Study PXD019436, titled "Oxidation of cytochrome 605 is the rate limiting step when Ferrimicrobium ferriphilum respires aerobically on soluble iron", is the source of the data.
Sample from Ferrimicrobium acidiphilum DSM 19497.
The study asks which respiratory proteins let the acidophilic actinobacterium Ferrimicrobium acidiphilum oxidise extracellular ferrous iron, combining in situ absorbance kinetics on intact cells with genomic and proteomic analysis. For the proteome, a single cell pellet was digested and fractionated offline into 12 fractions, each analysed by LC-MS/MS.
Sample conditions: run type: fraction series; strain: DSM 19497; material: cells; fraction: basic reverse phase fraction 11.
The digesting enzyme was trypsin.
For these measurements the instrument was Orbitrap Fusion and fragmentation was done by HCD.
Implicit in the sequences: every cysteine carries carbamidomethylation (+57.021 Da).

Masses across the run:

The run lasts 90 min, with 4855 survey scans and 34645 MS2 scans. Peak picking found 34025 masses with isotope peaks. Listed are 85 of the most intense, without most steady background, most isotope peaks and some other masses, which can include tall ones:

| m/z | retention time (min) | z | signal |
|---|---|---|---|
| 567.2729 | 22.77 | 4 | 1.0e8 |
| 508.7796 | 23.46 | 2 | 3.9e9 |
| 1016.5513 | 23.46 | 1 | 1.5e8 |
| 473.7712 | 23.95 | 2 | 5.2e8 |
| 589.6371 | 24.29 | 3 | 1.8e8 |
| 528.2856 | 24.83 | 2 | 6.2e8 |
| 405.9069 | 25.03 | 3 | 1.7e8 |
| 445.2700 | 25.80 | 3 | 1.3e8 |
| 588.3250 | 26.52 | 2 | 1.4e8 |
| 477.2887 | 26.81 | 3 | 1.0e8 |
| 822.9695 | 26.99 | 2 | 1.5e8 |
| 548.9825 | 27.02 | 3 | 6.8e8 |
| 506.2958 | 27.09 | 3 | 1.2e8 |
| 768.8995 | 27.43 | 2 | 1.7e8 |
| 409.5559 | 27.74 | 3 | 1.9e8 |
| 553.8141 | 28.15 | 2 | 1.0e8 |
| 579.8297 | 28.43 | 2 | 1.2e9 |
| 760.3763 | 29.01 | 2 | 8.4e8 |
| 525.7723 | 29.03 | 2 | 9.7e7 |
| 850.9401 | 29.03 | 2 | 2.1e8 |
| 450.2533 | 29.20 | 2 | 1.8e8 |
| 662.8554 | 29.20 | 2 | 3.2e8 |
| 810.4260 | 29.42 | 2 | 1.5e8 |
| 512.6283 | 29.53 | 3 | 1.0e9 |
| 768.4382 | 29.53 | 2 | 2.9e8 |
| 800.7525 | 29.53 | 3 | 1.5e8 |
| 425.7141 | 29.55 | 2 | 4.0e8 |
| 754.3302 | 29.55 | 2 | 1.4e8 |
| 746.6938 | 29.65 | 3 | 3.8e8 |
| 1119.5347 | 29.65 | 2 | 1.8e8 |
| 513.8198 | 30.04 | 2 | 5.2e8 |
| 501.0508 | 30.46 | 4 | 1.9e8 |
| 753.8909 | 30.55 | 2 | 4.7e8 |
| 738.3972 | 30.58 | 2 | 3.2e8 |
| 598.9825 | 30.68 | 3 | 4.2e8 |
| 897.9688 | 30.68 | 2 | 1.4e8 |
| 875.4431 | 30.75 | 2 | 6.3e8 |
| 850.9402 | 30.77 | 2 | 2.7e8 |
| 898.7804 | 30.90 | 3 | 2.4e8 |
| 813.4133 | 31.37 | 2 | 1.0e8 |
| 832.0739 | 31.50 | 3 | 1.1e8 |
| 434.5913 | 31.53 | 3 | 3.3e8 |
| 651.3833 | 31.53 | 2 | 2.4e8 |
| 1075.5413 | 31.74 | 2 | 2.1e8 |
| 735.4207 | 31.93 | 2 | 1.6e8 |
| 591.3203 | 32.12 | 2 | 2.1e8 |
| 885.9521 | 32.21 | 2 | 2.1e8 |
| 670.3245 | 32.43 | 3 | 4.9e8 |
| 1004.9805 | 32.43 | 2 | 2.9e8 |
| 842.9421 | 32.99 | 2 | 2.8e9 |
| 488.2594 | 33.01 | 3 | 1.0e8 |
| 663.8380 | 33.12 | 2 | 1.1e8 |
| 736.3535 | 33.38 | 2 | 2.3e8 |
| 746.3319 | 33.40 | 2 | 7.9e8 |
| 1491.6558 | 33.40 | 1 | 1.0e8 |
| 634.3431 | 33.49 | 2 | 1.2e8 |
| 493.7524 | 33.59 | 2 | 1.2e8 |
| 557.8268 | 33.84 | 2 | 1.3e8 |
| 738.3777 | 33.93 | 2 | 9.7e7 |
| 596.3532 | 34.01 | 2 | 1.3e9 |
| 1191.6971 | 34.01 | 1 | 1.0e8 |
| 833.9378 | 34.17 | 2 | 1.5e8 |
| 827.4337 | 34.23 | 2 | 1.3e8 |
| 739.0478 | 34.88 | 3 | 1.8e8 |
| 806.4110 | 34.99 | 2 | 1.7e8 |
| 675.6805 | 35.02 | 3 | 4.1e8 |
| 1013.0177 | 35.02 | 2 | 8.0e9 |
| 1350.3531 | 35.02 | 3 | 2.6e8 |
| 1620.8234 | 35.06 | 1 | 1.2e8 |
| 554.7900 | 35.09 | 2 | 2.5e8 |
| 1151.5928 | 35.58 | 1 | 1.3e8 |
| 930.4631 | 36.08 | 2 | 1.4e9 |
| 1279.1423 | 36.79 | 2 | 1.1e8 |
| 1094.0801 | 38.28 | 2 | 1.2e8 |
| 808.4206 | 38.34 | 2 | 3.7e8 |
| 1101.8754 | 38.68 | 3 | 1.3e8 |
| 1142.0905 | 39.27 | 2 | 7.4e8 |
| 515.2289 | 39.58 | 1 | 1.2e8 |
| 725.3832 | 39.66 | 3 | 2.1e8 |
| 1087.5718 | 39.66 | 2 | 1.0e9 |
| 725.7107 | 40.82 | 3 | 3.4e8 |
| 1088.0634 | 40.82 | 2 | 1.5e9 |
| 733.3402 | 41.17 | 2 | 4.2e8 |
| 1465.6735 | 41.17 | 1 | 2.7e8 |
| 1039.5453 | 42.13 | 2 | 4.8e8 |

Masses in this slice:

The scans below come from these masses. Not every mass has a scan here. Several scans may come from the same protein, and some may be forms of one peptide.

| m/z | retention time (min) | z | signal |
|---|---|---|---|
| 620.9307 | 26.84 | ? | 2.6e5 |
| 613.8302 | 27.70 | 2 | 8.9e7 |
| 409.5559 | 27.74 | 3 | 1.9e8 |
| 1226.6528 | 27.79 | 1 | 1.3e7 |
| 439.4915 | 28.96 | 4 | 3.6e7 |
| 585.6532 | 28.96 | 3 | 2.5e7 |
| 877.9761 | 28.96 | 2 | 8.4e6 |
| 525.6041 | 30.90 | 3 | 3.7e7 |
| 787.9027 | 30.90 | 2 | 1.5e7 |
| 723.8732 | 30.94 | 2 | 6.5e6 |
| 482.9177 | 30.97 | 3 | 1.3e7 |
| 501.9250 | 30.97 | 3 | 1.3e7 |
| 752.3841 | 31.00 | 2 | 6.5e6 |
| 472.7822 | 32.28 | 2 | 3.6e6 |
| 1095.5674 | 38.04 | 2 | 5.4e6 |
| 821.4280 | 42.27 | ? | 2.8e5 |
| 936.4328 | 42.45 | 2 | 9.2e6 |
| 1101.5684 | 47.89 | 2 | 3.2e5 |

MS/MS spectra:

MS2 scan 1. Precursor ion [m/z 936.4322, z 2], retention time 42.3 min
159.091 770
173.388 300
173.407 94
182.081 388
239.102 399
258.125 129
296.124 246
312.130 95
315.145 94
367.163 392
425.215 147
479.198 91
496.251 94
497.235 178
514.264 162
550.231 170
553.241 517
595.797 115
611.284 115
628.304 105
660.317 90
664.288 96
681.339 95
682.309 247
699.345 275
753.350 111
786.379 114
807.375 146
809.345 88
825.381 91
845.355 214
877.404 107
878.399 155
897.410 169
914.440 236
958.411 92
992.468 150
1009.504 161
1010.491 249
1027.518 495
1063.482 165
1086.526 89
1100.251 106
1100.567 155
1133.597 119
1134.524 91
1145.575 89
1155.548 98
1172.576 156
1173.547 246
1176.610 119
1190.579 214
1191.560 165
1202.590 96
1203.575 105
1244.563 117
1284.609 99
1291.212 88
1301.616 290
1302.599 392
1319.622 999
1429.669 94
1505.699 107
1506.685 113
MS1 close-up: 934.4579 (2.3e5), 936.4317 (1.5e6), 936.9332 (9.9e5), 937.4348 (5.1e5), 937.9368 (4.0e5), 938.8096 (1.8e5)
Peaks accounted for:
  159.091 W immonium
  182.081 y_1
  239.102 y_2
  258.125 int. WA
  296.124 y_3
  312.130 b_4-18
  315.145 int. WAG
  367.163 y_4
  425.215 b_5-18
  496.251 b_6-18
  497.235 b_6-17
  514.264 b_6
  550.231 int. YEWA
  553.241 y_5
  611.284 b_7-17
  628.304 b_7
  681.339 b_8-18
  682.309 b_8-17
  699.345 b_8
  786.379 b_9
  825.381 b_10-18
  845.355 y_7
  897.410 b_11-17
  914.440 b_11
  1009.504 b_12-18
  1010.491 b_12-17
  1027.518 b_12
  1172.576 b_13-18
  1173.547 b_13-17
  1190.579 b_13
  1244.563 y_12
  1301.616 b_14-18
  1302.599 b_14-17
  1319.622 b_14
  1505.699 b_15
Peptide candidates:
1. ANGSIANASGALYEWAGGY, probability 0.99

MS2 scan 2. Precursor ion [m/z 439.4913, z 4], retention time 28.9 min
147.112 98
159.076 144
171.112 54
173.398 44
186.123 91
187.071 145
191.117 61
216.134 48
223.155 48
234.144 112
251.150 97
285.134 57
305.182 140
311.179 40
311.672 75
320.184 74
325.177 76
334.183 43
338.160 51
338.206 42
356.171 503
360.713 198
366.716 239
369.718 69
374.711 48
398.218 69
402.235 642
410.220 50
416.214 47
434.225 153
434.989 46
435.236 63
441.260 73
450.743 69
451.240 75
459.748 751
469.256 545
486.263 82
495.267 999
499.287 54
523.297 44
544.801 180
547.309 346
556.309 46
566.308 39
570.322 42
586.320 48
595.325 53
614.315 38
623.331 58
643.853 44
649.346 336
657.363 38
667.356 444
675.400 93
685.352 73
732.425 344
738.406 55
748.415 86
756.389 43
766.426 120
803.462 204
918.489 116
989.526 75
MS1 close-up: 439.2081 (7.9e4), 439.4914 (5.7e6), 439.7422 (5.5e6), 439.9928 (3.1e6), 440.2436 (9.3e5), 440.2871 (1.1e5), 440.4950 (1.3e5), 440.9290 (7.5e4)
Peaks accounted for:
  147.112 y_1
  159.076 int. AS
  171.112 int. VA
  186.123 int. GK
  187.071 int. AD
  191.117 a_2
  216.134 y_2-18
  223.155 int. HL-28
  234.144 y_2
  251.150 int. HL
  285.134 int. FH
  305.182 y_3
  325.177 b_6-18(2+)
  334.183 b_6(2+)
  338.160 b_3-18
  338.206 y_6(2+)
  356.171 b_3
  366.716 y_7(2+)
  374.711 b_7-18(2+)
  398.218 int. FHL
  402.235 y_8(2+)
  416.214 y_4-18
  434.225 y_4
  434.989 prec-18(4+)
  435.236 prec-17(4+)
  441.260 a_4
  450.743 y_9-18(2+)
  451.240 b_4-18
  459.748 y_9(2+)
  469.256 b_4
  486.263 y_10-18(2+)
  495.267 y_10(2+)
  544.801 y_11(2+)
  547.309 y_5
  566.308 b_5
  586.320 y_12-18(2+)
  595.325 y_12(2+)
  643.853 y_13(2+)
  649.346 b_6-18
  667.356 b_6
  675.400 y_6
  732.425 y_7
  748.415 b_7-18
  766.426 b_7
  803.462 y_8
  918.489 y_9
  989.526 y_10
Peptide candidates:
1. AFHLPTVADAGKIEASK, probability 0.99

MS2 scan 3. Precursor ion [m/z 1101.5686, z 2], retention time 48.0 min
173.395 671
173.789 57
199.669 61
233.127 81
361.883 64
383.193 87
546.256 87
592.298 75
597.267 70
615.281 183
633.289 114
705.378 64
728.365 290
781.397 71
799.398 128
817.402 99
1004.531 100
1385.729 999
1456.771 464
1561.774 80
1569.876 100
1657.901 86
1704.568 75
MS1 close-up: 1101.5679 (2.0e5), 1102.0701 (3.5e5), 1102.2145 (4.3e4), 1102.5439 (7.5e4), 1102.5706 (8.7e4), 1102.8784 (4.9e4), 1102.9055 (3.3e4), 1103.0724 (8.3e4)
Peaks accounted for:
  383.193 b_4
  546.256 b_5
  592.298 y_5
  615.281 b_6-18
  633.289 b_6
  705.378 y_6
  728.365 b_7-18
  799.398 b_8-18
  817.402 b_8
  1004.531 y_9
  1385.729 y_13
  1456.771 y_14
Peptide candidates:
1. [Formyl]-LSGPYSLAPNAVAEVIDTQTK, probability 0.35

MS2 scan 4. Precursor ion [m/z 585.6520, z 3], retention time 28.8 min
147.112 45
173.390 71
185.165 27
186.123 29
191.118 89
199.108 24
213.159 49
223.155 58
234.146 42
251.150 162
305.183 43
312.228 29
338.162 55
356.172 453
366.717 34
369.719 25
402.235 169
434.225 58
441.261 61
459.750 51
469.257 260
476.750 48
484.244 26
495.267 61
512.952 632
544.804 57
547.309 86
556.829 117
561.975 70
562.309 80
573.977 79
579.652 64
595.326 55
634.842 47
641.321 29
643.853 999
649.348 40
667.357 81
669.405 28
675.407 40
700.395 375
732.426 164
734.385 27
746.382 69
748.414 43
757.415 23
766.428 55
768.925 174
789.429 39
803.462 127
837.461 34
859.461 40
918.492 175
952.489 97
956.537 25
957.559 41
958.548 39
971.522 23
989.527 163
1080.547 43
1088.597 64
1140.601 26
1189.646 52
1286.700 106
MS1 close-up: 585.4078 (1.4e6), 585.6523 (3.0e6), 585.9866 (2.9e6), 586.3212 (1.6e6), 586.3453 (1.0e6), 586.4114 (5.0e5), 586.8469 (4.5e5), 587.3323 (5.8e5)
The same neutral mass as scan 2, in a different charge state and at about the same time. Recurring here: scan 2's y_8(2+), y_9, y_9(2+), y_10, y_10(2+), y_11(2+), y_12(2+) and y_13(2+).
Peaks accounted for:
  147.112 y_1
  186.123 int. GK
  191.118 a_2
  199.108 int. PT
  223.155 int. HL-28
  234.146 y_2
  251.150 int. HL
  305.183 y_3
  338.162 b_3-18
  356.172 b_3
  366.717 y_7(2+)
  402.235 y_8(2+)
  434.225 y_4
  441.261 a_4
  459.750 y_9(2+)
  469.257 b_4
  476.750 b_9(2+)
  484.244 int. PTVAD
  495.267 y_10(2+)
  512.952 y_15(3+)
  544.804 y_11(2+)
  547.309 y_5
  561.975 y_16(3+)
  562.309 y_16(3+) isotope
  579.652 prec-18(3+)
  595.326 y_12(2+)
  634.842 y_13-18(2+)
  643.853 y_13(2+)
  649.348 b_6-18
  667.357 b_6
  675.407 y_6
  700.395 y_14(2+)
  732.426 y_7
  748.414 b_7-18
  766.428 b_7
  768.925 y_15(2+)
  803.462 y_8
  837.461 b_8
  918.492 y_9
  952.489 b_9
  971.522 y_10-18
  989.527 y_10
  1080.547 b_11
  1088.597 y_11
  1189.646 y_12
  1286.700 y_13
Peptide candidates:
1. AFHLPTVADAGKIEASK, probability 0.99

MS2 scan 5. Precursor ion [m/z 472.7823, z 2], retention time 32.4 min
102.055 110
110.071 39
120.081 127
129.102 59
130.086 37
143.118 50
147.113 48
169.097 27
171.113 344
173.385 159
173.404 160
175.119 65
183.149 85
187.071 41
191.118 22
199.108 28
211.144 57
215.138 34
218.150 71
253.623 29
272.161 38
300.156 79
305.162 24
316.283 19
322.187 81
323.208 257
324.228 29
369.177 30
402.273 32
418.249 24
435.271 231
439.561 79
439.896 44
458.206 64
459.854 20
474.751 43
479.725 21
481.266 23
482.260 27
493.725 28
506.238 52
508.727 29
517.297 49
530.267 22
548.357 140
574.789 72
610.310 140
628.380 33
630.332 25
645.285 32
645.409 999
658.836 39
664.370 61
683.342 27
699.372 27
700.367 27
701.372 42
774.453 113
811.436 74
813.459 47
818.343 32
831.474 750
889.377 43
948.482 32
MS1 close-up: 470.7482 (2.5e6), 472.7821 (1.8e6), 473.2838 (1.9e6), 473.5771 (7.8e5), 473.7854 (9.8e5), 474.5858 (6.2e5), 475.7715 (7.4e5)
Peaks accounted for:
  102.055 E immonium
  120.081 F immonium
  143.118 a_2
  171.113 b_2
  175.119 y_1
  183.149 int. PI-28
  187.071 int. GE
  211.144 int. PI
  272.161 a_3
  300.156 b_3
  305.162 y_2-17
  322.187 y_2
  323.208 y_5(2+)
  324.228 int. PIL
  418.249 y_3-17
  435.271 y_3
  548.357 y_4
  628.380 y_5-17
  645.409 y_5
  774.453 y_6
  813.459 y_7-18
  831.474 y_7
Peptide candidates:
1. IGEPILFR, probability 0.99

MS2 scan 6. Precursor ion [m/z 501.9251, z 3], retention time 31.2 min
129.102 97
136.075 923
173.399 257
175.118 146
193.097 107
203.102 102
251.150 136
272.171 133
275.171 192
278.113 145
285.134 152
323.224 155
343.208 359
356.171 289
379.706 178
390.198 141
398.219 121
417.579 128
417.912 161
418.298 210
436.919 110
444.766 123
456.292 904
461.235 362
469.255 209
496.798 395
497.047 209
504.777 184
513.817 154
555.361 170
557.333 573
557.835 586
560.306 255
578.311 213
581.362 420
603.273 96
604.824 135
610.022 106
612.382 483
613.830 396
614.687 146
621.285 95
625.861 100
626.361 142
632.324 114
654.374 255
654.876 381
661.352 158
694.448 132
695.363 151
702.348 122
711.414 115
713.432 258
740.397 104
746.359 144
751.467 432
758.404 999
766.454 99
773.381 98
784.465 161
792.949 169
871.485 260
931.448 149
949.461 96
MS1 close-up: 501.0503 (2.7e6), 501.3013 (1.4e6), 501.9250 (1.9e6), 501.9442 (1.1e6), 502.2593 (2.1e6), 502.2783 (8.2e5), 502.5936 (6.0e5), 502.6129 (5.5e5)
Peaks accounted for:
  129.102 y_1-18
  136.075 Y immonium
  275.171 y_3
  278.113 b_3
  356.171 int. AFH
  379.706 y_8(2+)
  390.198 y_4
  398.219 int. FHL
  461.235 y_5
  469.255 int. AFHL
  504.777 y_10(2+)
  560.306 y_6
  578.311 y_11(2+)
  604.824 y_12-18(2+)
  613.830 y_12(2+)
  661.352 y_7
  695.363 y_13(2+)
  740.397 y_8-18
  746.359 b_7
  758.404 y_8
  871.485 y_9
Peptide candidates:
1. GGYAFHLPTVADAGK, probability 0.99

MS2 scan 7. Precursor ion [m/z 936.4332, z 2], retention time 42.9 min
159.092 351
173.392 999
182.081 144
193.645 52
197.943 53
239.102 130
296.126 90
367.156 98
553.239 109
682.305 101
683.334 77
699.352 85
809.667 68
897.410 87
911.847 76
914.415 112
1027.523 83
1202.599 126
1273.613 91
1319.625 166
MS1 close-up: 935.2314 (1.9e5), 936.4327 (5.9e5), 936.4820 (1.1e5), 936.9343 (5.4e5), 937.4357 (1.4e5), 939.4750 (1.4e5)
Same precursor as scan 1. The peaks in common include that scan's b_8, b_12, b_14, y_1, y_2, y_3, y_4 and y_5.
Peaks accounted for:
  159.092 W immonium
  182.081 y_1
  239.102 y_2
  296.126 y_3
  367.156 y_4
  553.239 y_5
  682.305 b_8-17
  699.352 b_8
  897.410 b_11-17
  914.415 b_11
  1027.523 b_12
  1319.625 b_14
Peptide candidates:
1. ANGSIANASGALYEWAGGY, probability 0.90

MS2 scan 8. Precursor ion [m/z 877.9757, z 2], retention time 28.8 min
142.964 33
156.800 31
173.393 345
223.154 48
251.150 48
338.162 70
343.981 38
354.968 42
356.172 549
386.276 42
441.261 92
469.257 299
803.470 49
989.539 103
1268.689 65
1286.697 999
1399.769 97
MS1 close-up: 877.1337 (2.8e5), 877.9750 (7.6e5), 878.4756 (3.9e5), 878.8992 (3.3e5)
The same neutral mass as scan 2, at another charge and at about the same time. Shared peaks include that scan's b_3, b_4, y_8 and y_10.
Peaks accounted for:
  223.154 int. HL-28
  251.150 int. HL
  338.162 b_3-18
  356.172 b_3
  441.261 a_4
  469.257 b_4
  803.470 y_8
  989.539 y_10
  1268.689 y_13-18
  1286.697 y_13
  1399.769 y_14
Peptide candidates:
1. AFHLPTVADAGKIEASK, probability 0.90

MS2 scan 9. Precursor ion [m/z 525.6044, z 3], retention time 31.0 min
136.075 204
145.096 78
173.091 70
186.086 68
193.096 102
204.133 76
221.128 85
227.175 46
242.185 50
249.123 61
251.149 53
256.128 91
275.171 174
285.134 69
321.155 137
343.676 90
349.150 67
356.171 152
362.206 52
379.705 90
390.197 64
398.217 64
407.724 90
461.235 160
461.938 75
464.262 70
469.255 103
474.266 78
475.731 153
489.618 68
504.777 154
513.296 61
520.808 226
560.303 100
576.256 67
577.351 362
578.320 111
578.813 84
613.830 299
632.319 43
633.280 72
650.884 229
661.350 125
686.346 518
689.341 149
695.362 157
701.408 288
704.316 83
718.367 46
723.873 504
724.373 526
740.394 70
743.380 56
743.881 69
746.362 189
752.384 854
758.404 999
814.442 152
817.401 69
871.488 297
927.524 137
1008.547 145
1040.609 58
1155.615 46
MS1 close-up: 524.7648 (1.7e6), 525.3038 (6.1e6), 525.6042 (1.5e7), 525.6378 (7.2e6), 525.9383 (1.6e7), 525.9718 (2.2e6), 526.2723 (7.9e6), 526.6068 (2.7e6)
Compared with scan 6, this peptide measures about 71.04 Da heavier. Shared peaks include that scan's y_6, y_7, y_8, y_8(2+), y_9, y_10(2+), y_12(2+) and y_13(2+). Moved by the same mass: scan 6's b_3 to 349.150 (b_4 here), b_7 to 817.401 (b_8 here).
Peaks accounted for:
  136.075 Y immonium
  186.086 b_3
  204.133 y_2
  251.149 int. HL
  275.171 y_3
  285.134 int. FH
  321.155 a_4
  349.150 b_4
  356.171 int. AFH
  379.705 y_8(2+)
  390.197 y_4
  398.217 int. FHL
  461.235 y_5
  469.255 int. AFHL
  504.777 y_10(2+)
  560.303 y_6
  613.830 y_12(2+)
  661.350 y_7
  695.362 y_13(2+)
  704.316 b_7
  723.873 y_14(2+)
  724.373 y_14(2+) isotope
  740.394 y_8-18
  743.380 y_15-18(2+)
  743.881 y_15-18(2+) isotope
  752.384 y_15(2+)
  758.404 y_8
  817.401 b_8
  871.488 y_9
  1008.547 y_10
  1155.615 y_11
Peptide candidates:
1. AGGYAFHLPTVADAGK, probability 0.99

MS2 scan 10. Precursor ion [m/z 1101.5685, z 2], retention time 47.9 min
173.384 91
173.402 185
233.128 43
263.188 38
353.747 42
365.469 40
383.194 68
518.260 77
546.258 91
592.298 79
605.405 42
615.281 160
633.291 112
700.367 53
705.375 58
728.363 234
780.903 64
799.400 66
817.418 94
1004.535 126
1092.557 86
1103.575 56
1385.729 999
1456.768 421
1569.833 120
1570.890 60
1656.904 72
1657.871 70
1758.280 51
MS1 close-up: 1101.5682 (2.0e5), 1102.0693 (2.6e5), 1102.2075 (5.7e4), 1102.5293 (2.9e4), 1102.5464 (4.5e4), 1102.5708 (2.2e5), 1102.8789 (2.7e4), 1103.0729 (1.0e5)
Peaks accounted for:
  383.194 b_4
  518.260 a_5
  546.258 b_5
  592.298 y_5
  615.281 b_6-18
  633.291 b_6
  705.375 y_6
  728.363 b_7-18
  799.400 b_8-18
  817.418 b_8
  1004.535 y_9
  1092.557 prec-18(2+)
  1103.575 y_10
  1385.729 y_13
  1456.768 y_14
  1569.833 y_15
  1656.904 y_16
Peptide candidates:
1. [Formyl]-LSGPYSLAPNAVAEVIDTQTK, probability 0.35

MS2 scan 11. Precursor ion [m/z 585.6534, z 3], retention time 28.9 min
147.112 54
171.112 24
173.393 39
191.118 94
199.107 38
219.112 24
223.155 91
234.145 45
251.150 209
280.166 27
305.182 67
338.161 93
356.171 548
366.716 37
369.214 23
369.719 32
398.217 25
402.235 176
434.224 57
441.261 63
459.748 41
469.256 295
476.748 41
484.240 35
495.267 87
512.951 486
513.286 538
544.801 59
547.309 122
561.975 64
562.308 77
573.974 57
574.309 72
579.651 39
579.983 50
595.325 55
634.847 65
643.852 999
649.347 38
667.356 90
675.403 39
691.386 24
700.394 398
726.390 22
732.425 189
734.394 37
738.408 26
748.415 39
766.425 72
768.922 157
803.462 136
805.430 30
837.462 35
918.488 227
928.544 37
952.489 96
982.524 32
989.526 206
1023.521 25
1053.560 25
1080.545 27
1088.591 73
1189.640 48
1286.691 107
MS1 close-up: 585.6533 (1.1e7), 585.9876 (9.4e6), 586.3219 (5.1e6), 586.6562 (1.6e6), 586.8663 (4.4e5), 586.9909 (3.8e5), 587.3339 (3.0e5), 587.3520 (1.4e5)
Same neutral mass as scan 8, at another charge and at about the same time. The peaks in common include that scan's b_3, b_4, y_8, y_10 and y_13.
Peaks accounted for:
  147.112 y_1
  171.112 int. VA
  191.118 a_2
  199.107 int. PT
  219.112 b_2
  223.155 int. HL-28
  234.145 y_2
  251.150 int. HL
  305.182 y_3
  338.161 b_3-18
  356.171 b_3
  366.716 y_7(2+)
  369.214 int. PTVA
  398.217 int. FHL
  402.235 y_8(2+)
  434.224 y_4
  441.261 a_4
  459.748 y_9(2+)
  469.256 b_4
  476.748 b_9(2+)
  484.240 int. PTVAD
  495.267 y_10(2+)
  512.951 y_15(3+)
  513.286 y_15(3+) isotope
  544.801 y_11(2+)
  547.309 y_5
  561.975 y_16(3+)
  562.308 y_16(3+) isotope
  579.651 prec-18(3+)
  579.983 prec-18(3+) isotope
  595.325 y_12(2+)
  634.847 y_13-18(2+)
  643.852 y_13(2+)
  649.347 b_6-18
  667.356 b_6
  675.403 y_6
  691.386 y_14-18(2+)
  700.394 y_14(2+)
  732.425 y_7
  748.415 b_7-18
  766.425 b_7
  768.922 y_15(2+)
  803.462 y_8
  837.462 b_8
  918.488 y_9
  952.489 b_9
  989.526 y_10
  1023.521 b_10
  1080.545 b_11
  1088.591 y_11
  1189.640 y_12
  1286.691 y_13
Peptide candidates:
1. AFHLPTVADAGKIEASK, probability 0.99

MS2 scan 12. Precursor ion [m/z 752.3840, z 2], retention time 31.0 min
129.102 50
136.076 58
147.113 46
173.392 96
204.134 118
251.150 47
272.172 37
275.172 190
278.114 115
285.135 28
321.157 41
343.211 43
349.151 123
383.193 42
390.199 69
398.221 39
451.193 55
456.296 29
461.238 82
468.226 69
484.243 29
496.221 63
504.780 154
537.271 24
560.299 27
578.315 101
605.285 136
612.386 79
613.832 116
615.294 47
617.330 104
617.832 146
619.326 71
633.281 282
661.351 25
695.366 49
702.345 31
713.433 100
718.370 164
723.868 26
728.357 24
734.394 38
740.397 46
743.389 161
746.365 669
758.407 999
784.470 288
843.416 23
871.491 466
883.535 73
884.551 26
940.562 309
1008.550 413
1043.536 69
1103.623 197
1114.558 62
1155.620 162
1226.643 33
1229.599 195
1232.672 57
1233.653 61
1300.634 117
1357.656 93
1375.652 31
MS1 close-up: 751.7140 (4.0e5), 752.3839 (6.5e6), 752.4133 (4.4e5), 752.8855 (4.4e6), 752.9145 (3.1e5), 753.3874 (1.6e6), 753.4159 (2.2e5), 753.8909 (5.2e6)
Same neutral mass as scan 6, at another charge and at about the same time. The peaks in common include scan 6's y_6, y_7, y_8, y_9, y_10(2+), y_11(2+), y_12(2+) and y_13(2+).
Peaks accounted for:
  129.102 y_1-18
  136.076 Y immonium
  147.113 y_1
  204.134 y_2
  251.150 int. HL
  275.172 y_3
  278.114 b_3
  285.135 int. FH
  321.157 a_4
  349.151 b_4
  390.199 y_4
  398.221 int. FHL
  461.238 y_5
  468.226 a_5
  484.243 int. PTVAD
  496.221 b_5
  504.780 y_10(2+)
  560.299 y_6
  578.315 y_11(2+)
  605.285 a_6
  613.832 y_12(2+)
  615.294 b_12(2+)
  633.281 b_6
  661.351 y_7
  695.366 y_13(2+)
  718.370 a_7
  723.868 y_14(2+)
  728.357 b_7-18
  740.397 y_8-18
  743.389 prec-18(2+)
  746.365 b_7
  758.407 y_8
  843.416 b_8
  871.491 y_9
  1008.550 y_10
  1043.536 b_10
  1114.558 b_11
  1155.620 y_11
  1226.643 y_12
  1229.599 b_12
  1300.634 b_13
  1357.656 b_14
Peptide candidates:
1. GGYAFHLPTVADAGK, probability 0.99

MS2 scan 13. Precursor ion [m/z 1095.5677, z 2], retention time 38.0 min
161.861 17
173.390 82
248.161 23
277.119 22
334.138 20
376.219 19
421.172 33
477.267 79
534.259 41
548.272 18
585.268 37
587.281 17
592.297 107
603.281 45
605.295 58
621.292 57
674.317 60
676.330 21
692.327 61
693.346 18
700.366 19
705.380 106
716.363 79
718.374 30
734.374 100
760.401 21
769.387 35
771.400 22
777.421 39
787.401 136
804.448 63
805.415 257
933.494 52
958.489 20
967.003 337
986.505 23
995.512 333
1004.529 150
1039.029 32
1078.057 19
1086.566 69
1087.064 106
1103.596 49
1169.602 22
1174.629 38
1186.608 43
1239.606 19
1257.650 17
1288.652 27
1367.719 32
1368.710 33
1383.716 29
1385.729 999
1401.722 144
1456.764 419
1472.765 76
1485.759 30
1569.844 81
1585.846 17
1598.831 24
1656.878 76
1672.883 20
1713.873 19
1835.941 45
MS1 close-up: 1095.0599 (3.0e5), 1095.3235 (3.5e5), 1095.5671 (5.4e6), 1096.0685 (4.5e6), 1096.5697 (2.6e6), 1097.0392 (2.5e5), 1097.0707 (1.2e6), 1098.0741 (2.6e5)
Peaks accounted for:
  248.161 y_2
  277.119 int. P[Oxidation]Y
  334.138 int. GP[Oxidation]Y
  376.219 y_3
  421.172 int. SGP[Oxidation]Y
  477.267 y_4
  534.259 b_5
  548.272 int. P[Oxidation]YSLA
  592.297 y_5
  603.281 b_6-18
  621.292 b_6
  705.380 y_6
  716.363 b_7-18
  734.374 b_7
  777.421 a_8
  787.401 b_8-18
  804.448 y_7
  805.415 b_8
  933.494 y_8
  958.489 y_18-17(2+)
  967.003 y_18(2+)
  995.512 y_19(2+)
  1004.529 y_9
  1039.029 y_20(2+)
  1086.566 prec-18(2+)
  1087.064 prec-17(2+)
  1103.596 y_10
  1174.629 y_11
  1186.608 b_12
  1257.650 b_13
  1367.719 y_13-18
  1368.710 y_13-17
  1385.729 y_13
  1456.764 y_14
  1485.759 b_15
  1569.844 y_15
  1598.831 b_16
  1656.878 y_16
  1713.873 b_17
Peptide candidates:
1. LSGP[Oxidation]YSLAPNAVAEVIDTQTK, probability 0.55

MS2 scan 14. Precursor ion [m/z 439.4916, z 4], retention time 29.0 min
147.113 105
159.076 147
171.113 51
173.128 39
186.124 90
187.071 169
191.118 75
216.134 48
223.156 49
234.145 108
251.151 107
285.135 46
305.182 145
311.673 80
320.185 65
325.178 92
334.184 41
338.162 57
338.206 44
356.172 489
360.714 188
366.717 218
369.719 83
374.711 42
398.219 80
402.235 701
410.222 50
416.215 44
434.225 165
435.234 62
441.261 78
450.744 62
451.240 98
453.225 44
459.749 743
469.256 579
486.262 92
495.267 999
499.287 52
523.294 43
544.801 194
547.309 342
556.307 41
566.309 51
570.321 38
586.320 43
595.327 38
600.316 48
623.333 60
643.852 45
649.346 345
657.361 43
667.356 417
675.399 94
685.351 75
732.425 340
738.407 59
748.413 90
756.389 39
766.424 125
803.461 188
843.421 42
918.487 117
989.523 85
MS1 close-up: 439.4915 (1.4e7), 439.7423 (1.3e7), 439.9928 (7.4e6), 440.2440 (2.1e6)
Same neutral mass as scan 8, at another charge and at about the same time. The peaks in common include that scan's b_3, b_4, y_8 and y_10.
Peaks accounted for:
  147.113 y_1
  159.076 int. AS
  171.113 int. VA
  186.124 int. GK
  187.071 int. AD
  191.118 a_2
  216.134 y_2-18
  223.156 int. HL-28
  234.145 y_2
  251.151 int. HL
  285.135 int. FH
  305.182 y_3
  325.178 b_6-18(2+)
  334.184 b_6(2+)
  338.162 b_3-18
  338.206 y_6(2+)
  356.172 b_3
  366.717 y_7(2+)
  374.711 b_7-18(2+)
  398.219 int. FHL
  402.235 y_8(2+)
  416.215 y_4-18
  434.225 y_4
  435.234 prec-17(4+)
  441.261 a_4
  450.744 y_9-18(2+)
  459.749 y_9(2+)
  469.256 b_4
  486.262 y_10-18(2+)
  495.267 y_10(2+)
  544.801 y_11(2+)
  547.309 y_5
  566.309 b_5
  586.320 y_12-18(2+)
  595.327 y_12(2+)
  643.852 y_13(2+)
  649.346 b_6-18
  667.356 b_6
  675.399 y_6
  732.425 y_7
  748.413 b_7-18
  766.424 b_7
  803.461 y_8
  918.487 y_9
  989.523 y_10
Peptide candidates:
1. AFHLPTVADAGKIEASK, probability 0.99

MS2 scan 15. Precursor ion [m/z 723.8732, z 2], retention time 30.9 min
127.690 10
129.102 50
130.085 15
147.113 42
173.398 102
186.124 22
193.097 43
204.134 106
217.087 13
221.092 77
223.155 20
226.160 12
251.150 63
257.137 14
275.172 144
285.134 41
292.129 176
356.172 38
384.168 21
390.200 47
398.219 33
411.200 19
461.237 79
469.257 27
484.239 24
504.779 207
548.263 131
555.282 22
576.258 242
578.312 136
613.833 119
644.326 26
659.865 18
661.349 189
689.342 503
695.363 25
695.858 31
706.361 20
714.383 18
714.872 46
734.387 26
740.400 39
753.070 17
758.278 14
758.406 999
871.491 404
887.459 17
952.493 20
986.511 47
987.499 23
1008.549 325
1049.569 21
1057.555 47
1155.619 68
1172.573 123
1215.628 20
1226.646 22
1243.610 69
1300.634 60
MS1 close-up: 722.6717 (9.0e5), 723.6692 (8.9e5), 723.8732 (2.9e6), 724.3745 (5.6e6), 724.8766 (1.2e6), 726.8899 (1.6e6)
Compared with scan 12, the neutral mass is about 57.02 Da lighter. The peaks in common include that scan's y_9, y_10, y_10(2+), y_11, y_11(2+), y_12, y_12(2+) and y_13(2+). Shifted by that mass: that scan's b_3 to 221.092 (b_2 here), b_4 to 292.129 (b_3 here), b_6 to 576.258 (b_5 here), b_7 to 689.342 (b_6 here), b_10 to 986.511 (b_9 here).
Peaks accounted for:
  129.102 y_1-18
  130.085 y_1-17
  147.113 y_1
  186.124 y_2-18
  193.097 a_2
  204.134 y_2
  221.092 b_2
  223.155 int. HL-28
  251.150 int. HL
  275.172 y_3
  285.134 int. FH
  292.129 b_3
  356.172 int. AFH
  390.200 y_4
  398.219 int. FHL
  461.237 y_5
  469.257 int. AFHL
  484.239 int. PTVAD
  504.779 y_10(2+)
  548.263 a_5
  555.282 int. PTVADA
  576.258 b_5
  578.312 y_11(2+)
  613.833 y_12(2+)
  644.326 y_7-17
  661.349 y_7
  689.342 b_6
  695.363 y_13(2+)
  695.858 y_13(2+) isotope
  714.872 prec-18(2+)
  740.400 y_8-18
  758.406 y_8
  871.491 y_9
  986.511 b_9
  1008.549 y_10
  1057.555 b_10
  1155.619 y_11
  1172.573 b_11
  1226.646 y_12
  1243.610 b_12
  1300.634 b_13
Peptide candidates:
1. GYAFHLPTVADAGK, probability 0.99

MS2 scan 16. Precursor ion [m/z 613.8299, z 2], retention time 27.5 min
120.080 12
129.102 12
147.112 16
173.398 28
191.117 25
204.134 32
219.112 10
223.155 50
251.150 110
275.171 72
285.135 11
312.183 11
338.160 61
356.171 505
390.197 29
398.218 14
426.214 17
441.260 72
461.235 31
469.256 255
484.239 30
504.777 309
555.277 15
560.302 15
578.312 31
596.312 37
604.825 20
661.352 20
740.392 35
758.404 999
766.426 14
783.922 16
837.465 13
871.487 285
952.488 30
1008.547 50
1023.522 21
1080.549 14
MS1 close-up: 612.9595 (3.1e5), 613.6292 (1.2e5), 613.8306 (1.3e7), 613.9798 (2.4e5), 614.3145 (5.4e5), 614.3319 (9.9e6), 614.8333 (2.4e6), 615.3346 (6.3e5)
Against scan 15, the neutral mass is about 220.09 Da lighter. The peaks in common include that scan's y_4, y_5, y_7, y_8, y_9, y_10, y_10(2+) and y_11(2+). Moved by the same mass: scan 15's b_5 to 356.171 (b_3 here), b_6 to 469.256 (b_4 here), b_9 to 766.426 (b_7 here), b_10 to 837.465 (b_8 here), b_11 to 952.488 (b_9 here).
Peaks accounted for:
  120.080 F immonium
  129.102 y_1-18
  147.112 y_1
  191.117 a_2
  204.134 y_2
  219.112 b_2
  223.155 int. HL-28
  251.150 int. HL
  275.171 y_3
  285.135 int. FH
  338.160 b_3-18
  356.171 b_3
  390.197 y_4
  398.218 int. FHL
  441.260 a_4
  461.235 y_5
  469.256 b_4
  484.239 int. PTVAD
  504.777 y_10(2+)
  555.277 int. PTVADA
  560.302 y_6
  578.312 y_11(2+)
  604.825 prec-18(2+)
  661.352 y_7
  740.392 y_8-18
  758.404 y_8
  766.426 b_7
  837.465 b_8
  871.487 y_9
  952.488 b_9
  1008.547 y_10
  1023.522 b_10
  1080.549 b_11
Peptide candidates:
1. AFHLPTVADAGK, probability 0.99

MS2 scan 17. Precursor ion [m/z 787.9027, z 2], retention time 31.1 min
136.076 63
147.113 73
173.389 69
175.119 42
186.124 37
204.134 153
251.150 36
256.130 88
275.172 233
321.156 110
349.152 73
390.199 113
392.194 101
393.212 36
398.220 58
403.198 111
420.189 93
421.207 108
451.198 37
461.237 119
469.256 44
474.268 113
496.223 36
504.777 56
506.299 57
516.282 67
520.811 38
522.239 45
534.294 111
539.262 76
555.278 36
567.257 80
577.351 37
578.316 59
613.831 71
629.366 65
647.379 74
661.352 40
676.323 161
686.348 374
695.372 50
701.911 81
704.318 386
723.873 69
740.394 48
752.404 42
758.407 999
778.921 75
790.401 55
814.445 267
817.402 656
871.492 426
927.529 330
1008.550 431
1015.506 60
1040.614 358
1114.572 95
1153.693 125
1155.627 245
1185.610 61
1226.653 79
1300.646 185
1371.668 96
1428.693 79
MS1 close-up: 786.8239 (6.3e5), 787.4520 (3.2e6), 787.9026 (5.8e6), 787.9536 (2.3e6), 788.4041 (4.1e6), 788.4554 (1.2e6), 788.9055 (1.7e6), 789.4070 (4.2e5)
The same neutral mass as scan 9, in a different charge state and at about the same time. Shared peaks include scan 9's y_8, y_9, y_10, y_10(2+), y_11, y_12(2+), y_13(2+) and y_14(2+).
Peaks accounted for:
  136.076 Y immonium
  147.113 y_1
  186.124 y_2-18
  204.134 y_2
  251.150 int. HL
  275.172 y_3
  321.156 a_4
  349.152 b_4
  390.199 y_4
  392.194 a_5
  398.220 int. FHL
  420.189 b_5
  461.237 y_5
  469.256 int. AFHL
  504.777 y_10(2+)
  539.262 a_6
  555.278 int. PTVADA
  567.257 b_6
  578.316 y_11(2+)
  613.831 y_12(2+)
  661.352 y_7
  676.323 a_7
  686.348 b_14(2+)
  695.372 y_13(2+)
  704.318 b_7
  723.873 y_14(2+)
  740.394 y_8-18
  758.407 y_8
  817.402 b_8
  871.492 y_9
  1008.550 y_10
  1015.506 b_10
  1114.572 b_11
  1155.627 y_11
  1185.610 b_12
  1226.653 y_12
  1300.646 b_13
  1371.668 b_14
  1428.693 b_15
Peptide candidates:
1. AGGYAFHLPTVADAGK, probability 0.99

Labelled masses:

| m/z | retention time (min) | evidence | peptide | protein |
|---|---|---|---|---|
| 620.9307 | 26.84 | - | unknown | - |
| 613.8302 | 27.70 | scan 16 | AFHLPTVADAGK | Uncharacterized protein (A0A0D8FVC6) |
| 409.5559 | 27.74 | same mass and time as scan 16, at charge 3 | AFHLPTVADAGK | Uncharacterized protein (A0A0D8FVC6) |
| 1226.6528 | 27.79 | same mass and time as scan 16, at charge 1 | AFHLPTVADAGK | Uncharacterized protein (A0A0D8FVC6) |
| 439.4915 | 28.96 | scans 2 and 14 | AFHLPTVADAGKIEASK | Uncharacterized protein (A0A0D8FVC6) |
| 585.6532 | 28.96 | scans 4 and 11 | AFHLPTVADAGKIEASK | Uncharacterized protein (A0A0D8FVC6) |
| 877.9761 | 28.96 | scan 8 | AFHLPTVADAGKIEASK | Uncharacterized protein (A0A0D8FVC6) |
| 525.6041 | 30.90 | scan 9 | AGGYAFHLPTVADAGK | Uncharacterized protein (A0A0D8FVC6) |
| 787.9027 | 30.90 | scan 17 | AGGYAFHLPTVADAGK | Uncharacterized protein (A0A0D8FVC6) |
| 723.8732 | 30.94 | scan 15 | GYAFHLPTVADAGK | Uncharacterized protein (A0A0D8FVC6) |
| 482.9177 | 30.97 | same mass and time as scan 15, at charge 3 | GYAFHLPTVADAGK | Uncharacterized protein (A0A0D8FVC6) |
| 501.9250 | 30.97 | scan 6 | GGYAFHLPTVADAGK | Uncharacterized protein (A0A0D8FVC6) |
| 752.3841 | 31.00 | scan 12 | GGYAFHLPTVADAGK | Uncharacterized protein (A0A0D8FVC6) |
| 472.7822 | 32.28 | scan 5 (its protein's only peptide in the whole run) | IGEPILFR | Segregation and condensation protein B (A0A0D8FUU5) (rests on one peptide) |
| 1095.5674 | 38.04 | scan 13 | LSGP[Oxidation]YSLAPNAVAEVIDTQTK (uncertain) | Uncharacterized protein (A0A0D8FVC6), if the peptide is right |
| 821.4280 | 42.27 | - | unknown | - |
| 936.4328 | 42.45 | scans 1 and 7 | ANGSIANASGALYEWAGGY | Uncharacterized protein (A0A0D8FVC6) |
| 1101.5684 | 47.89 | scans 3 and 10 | [Formyl]-LSGPYSLAPNAVAEVIDTQTK (only a guess) | Uncharacterized protein (A0A0D8FVC6), if the peptide is right |

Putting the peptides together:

- Scans 1, 2, 4, 6, 7, 8, 9, 11, 12, 14, 15, 16 and 17: 6 peptides of Uncharacterized protein (FEAC_09450, A0A0D8FVC6). These scans cover residues 639-674 of its 888 residues. Scans 3, 10 and 13 may belong here too.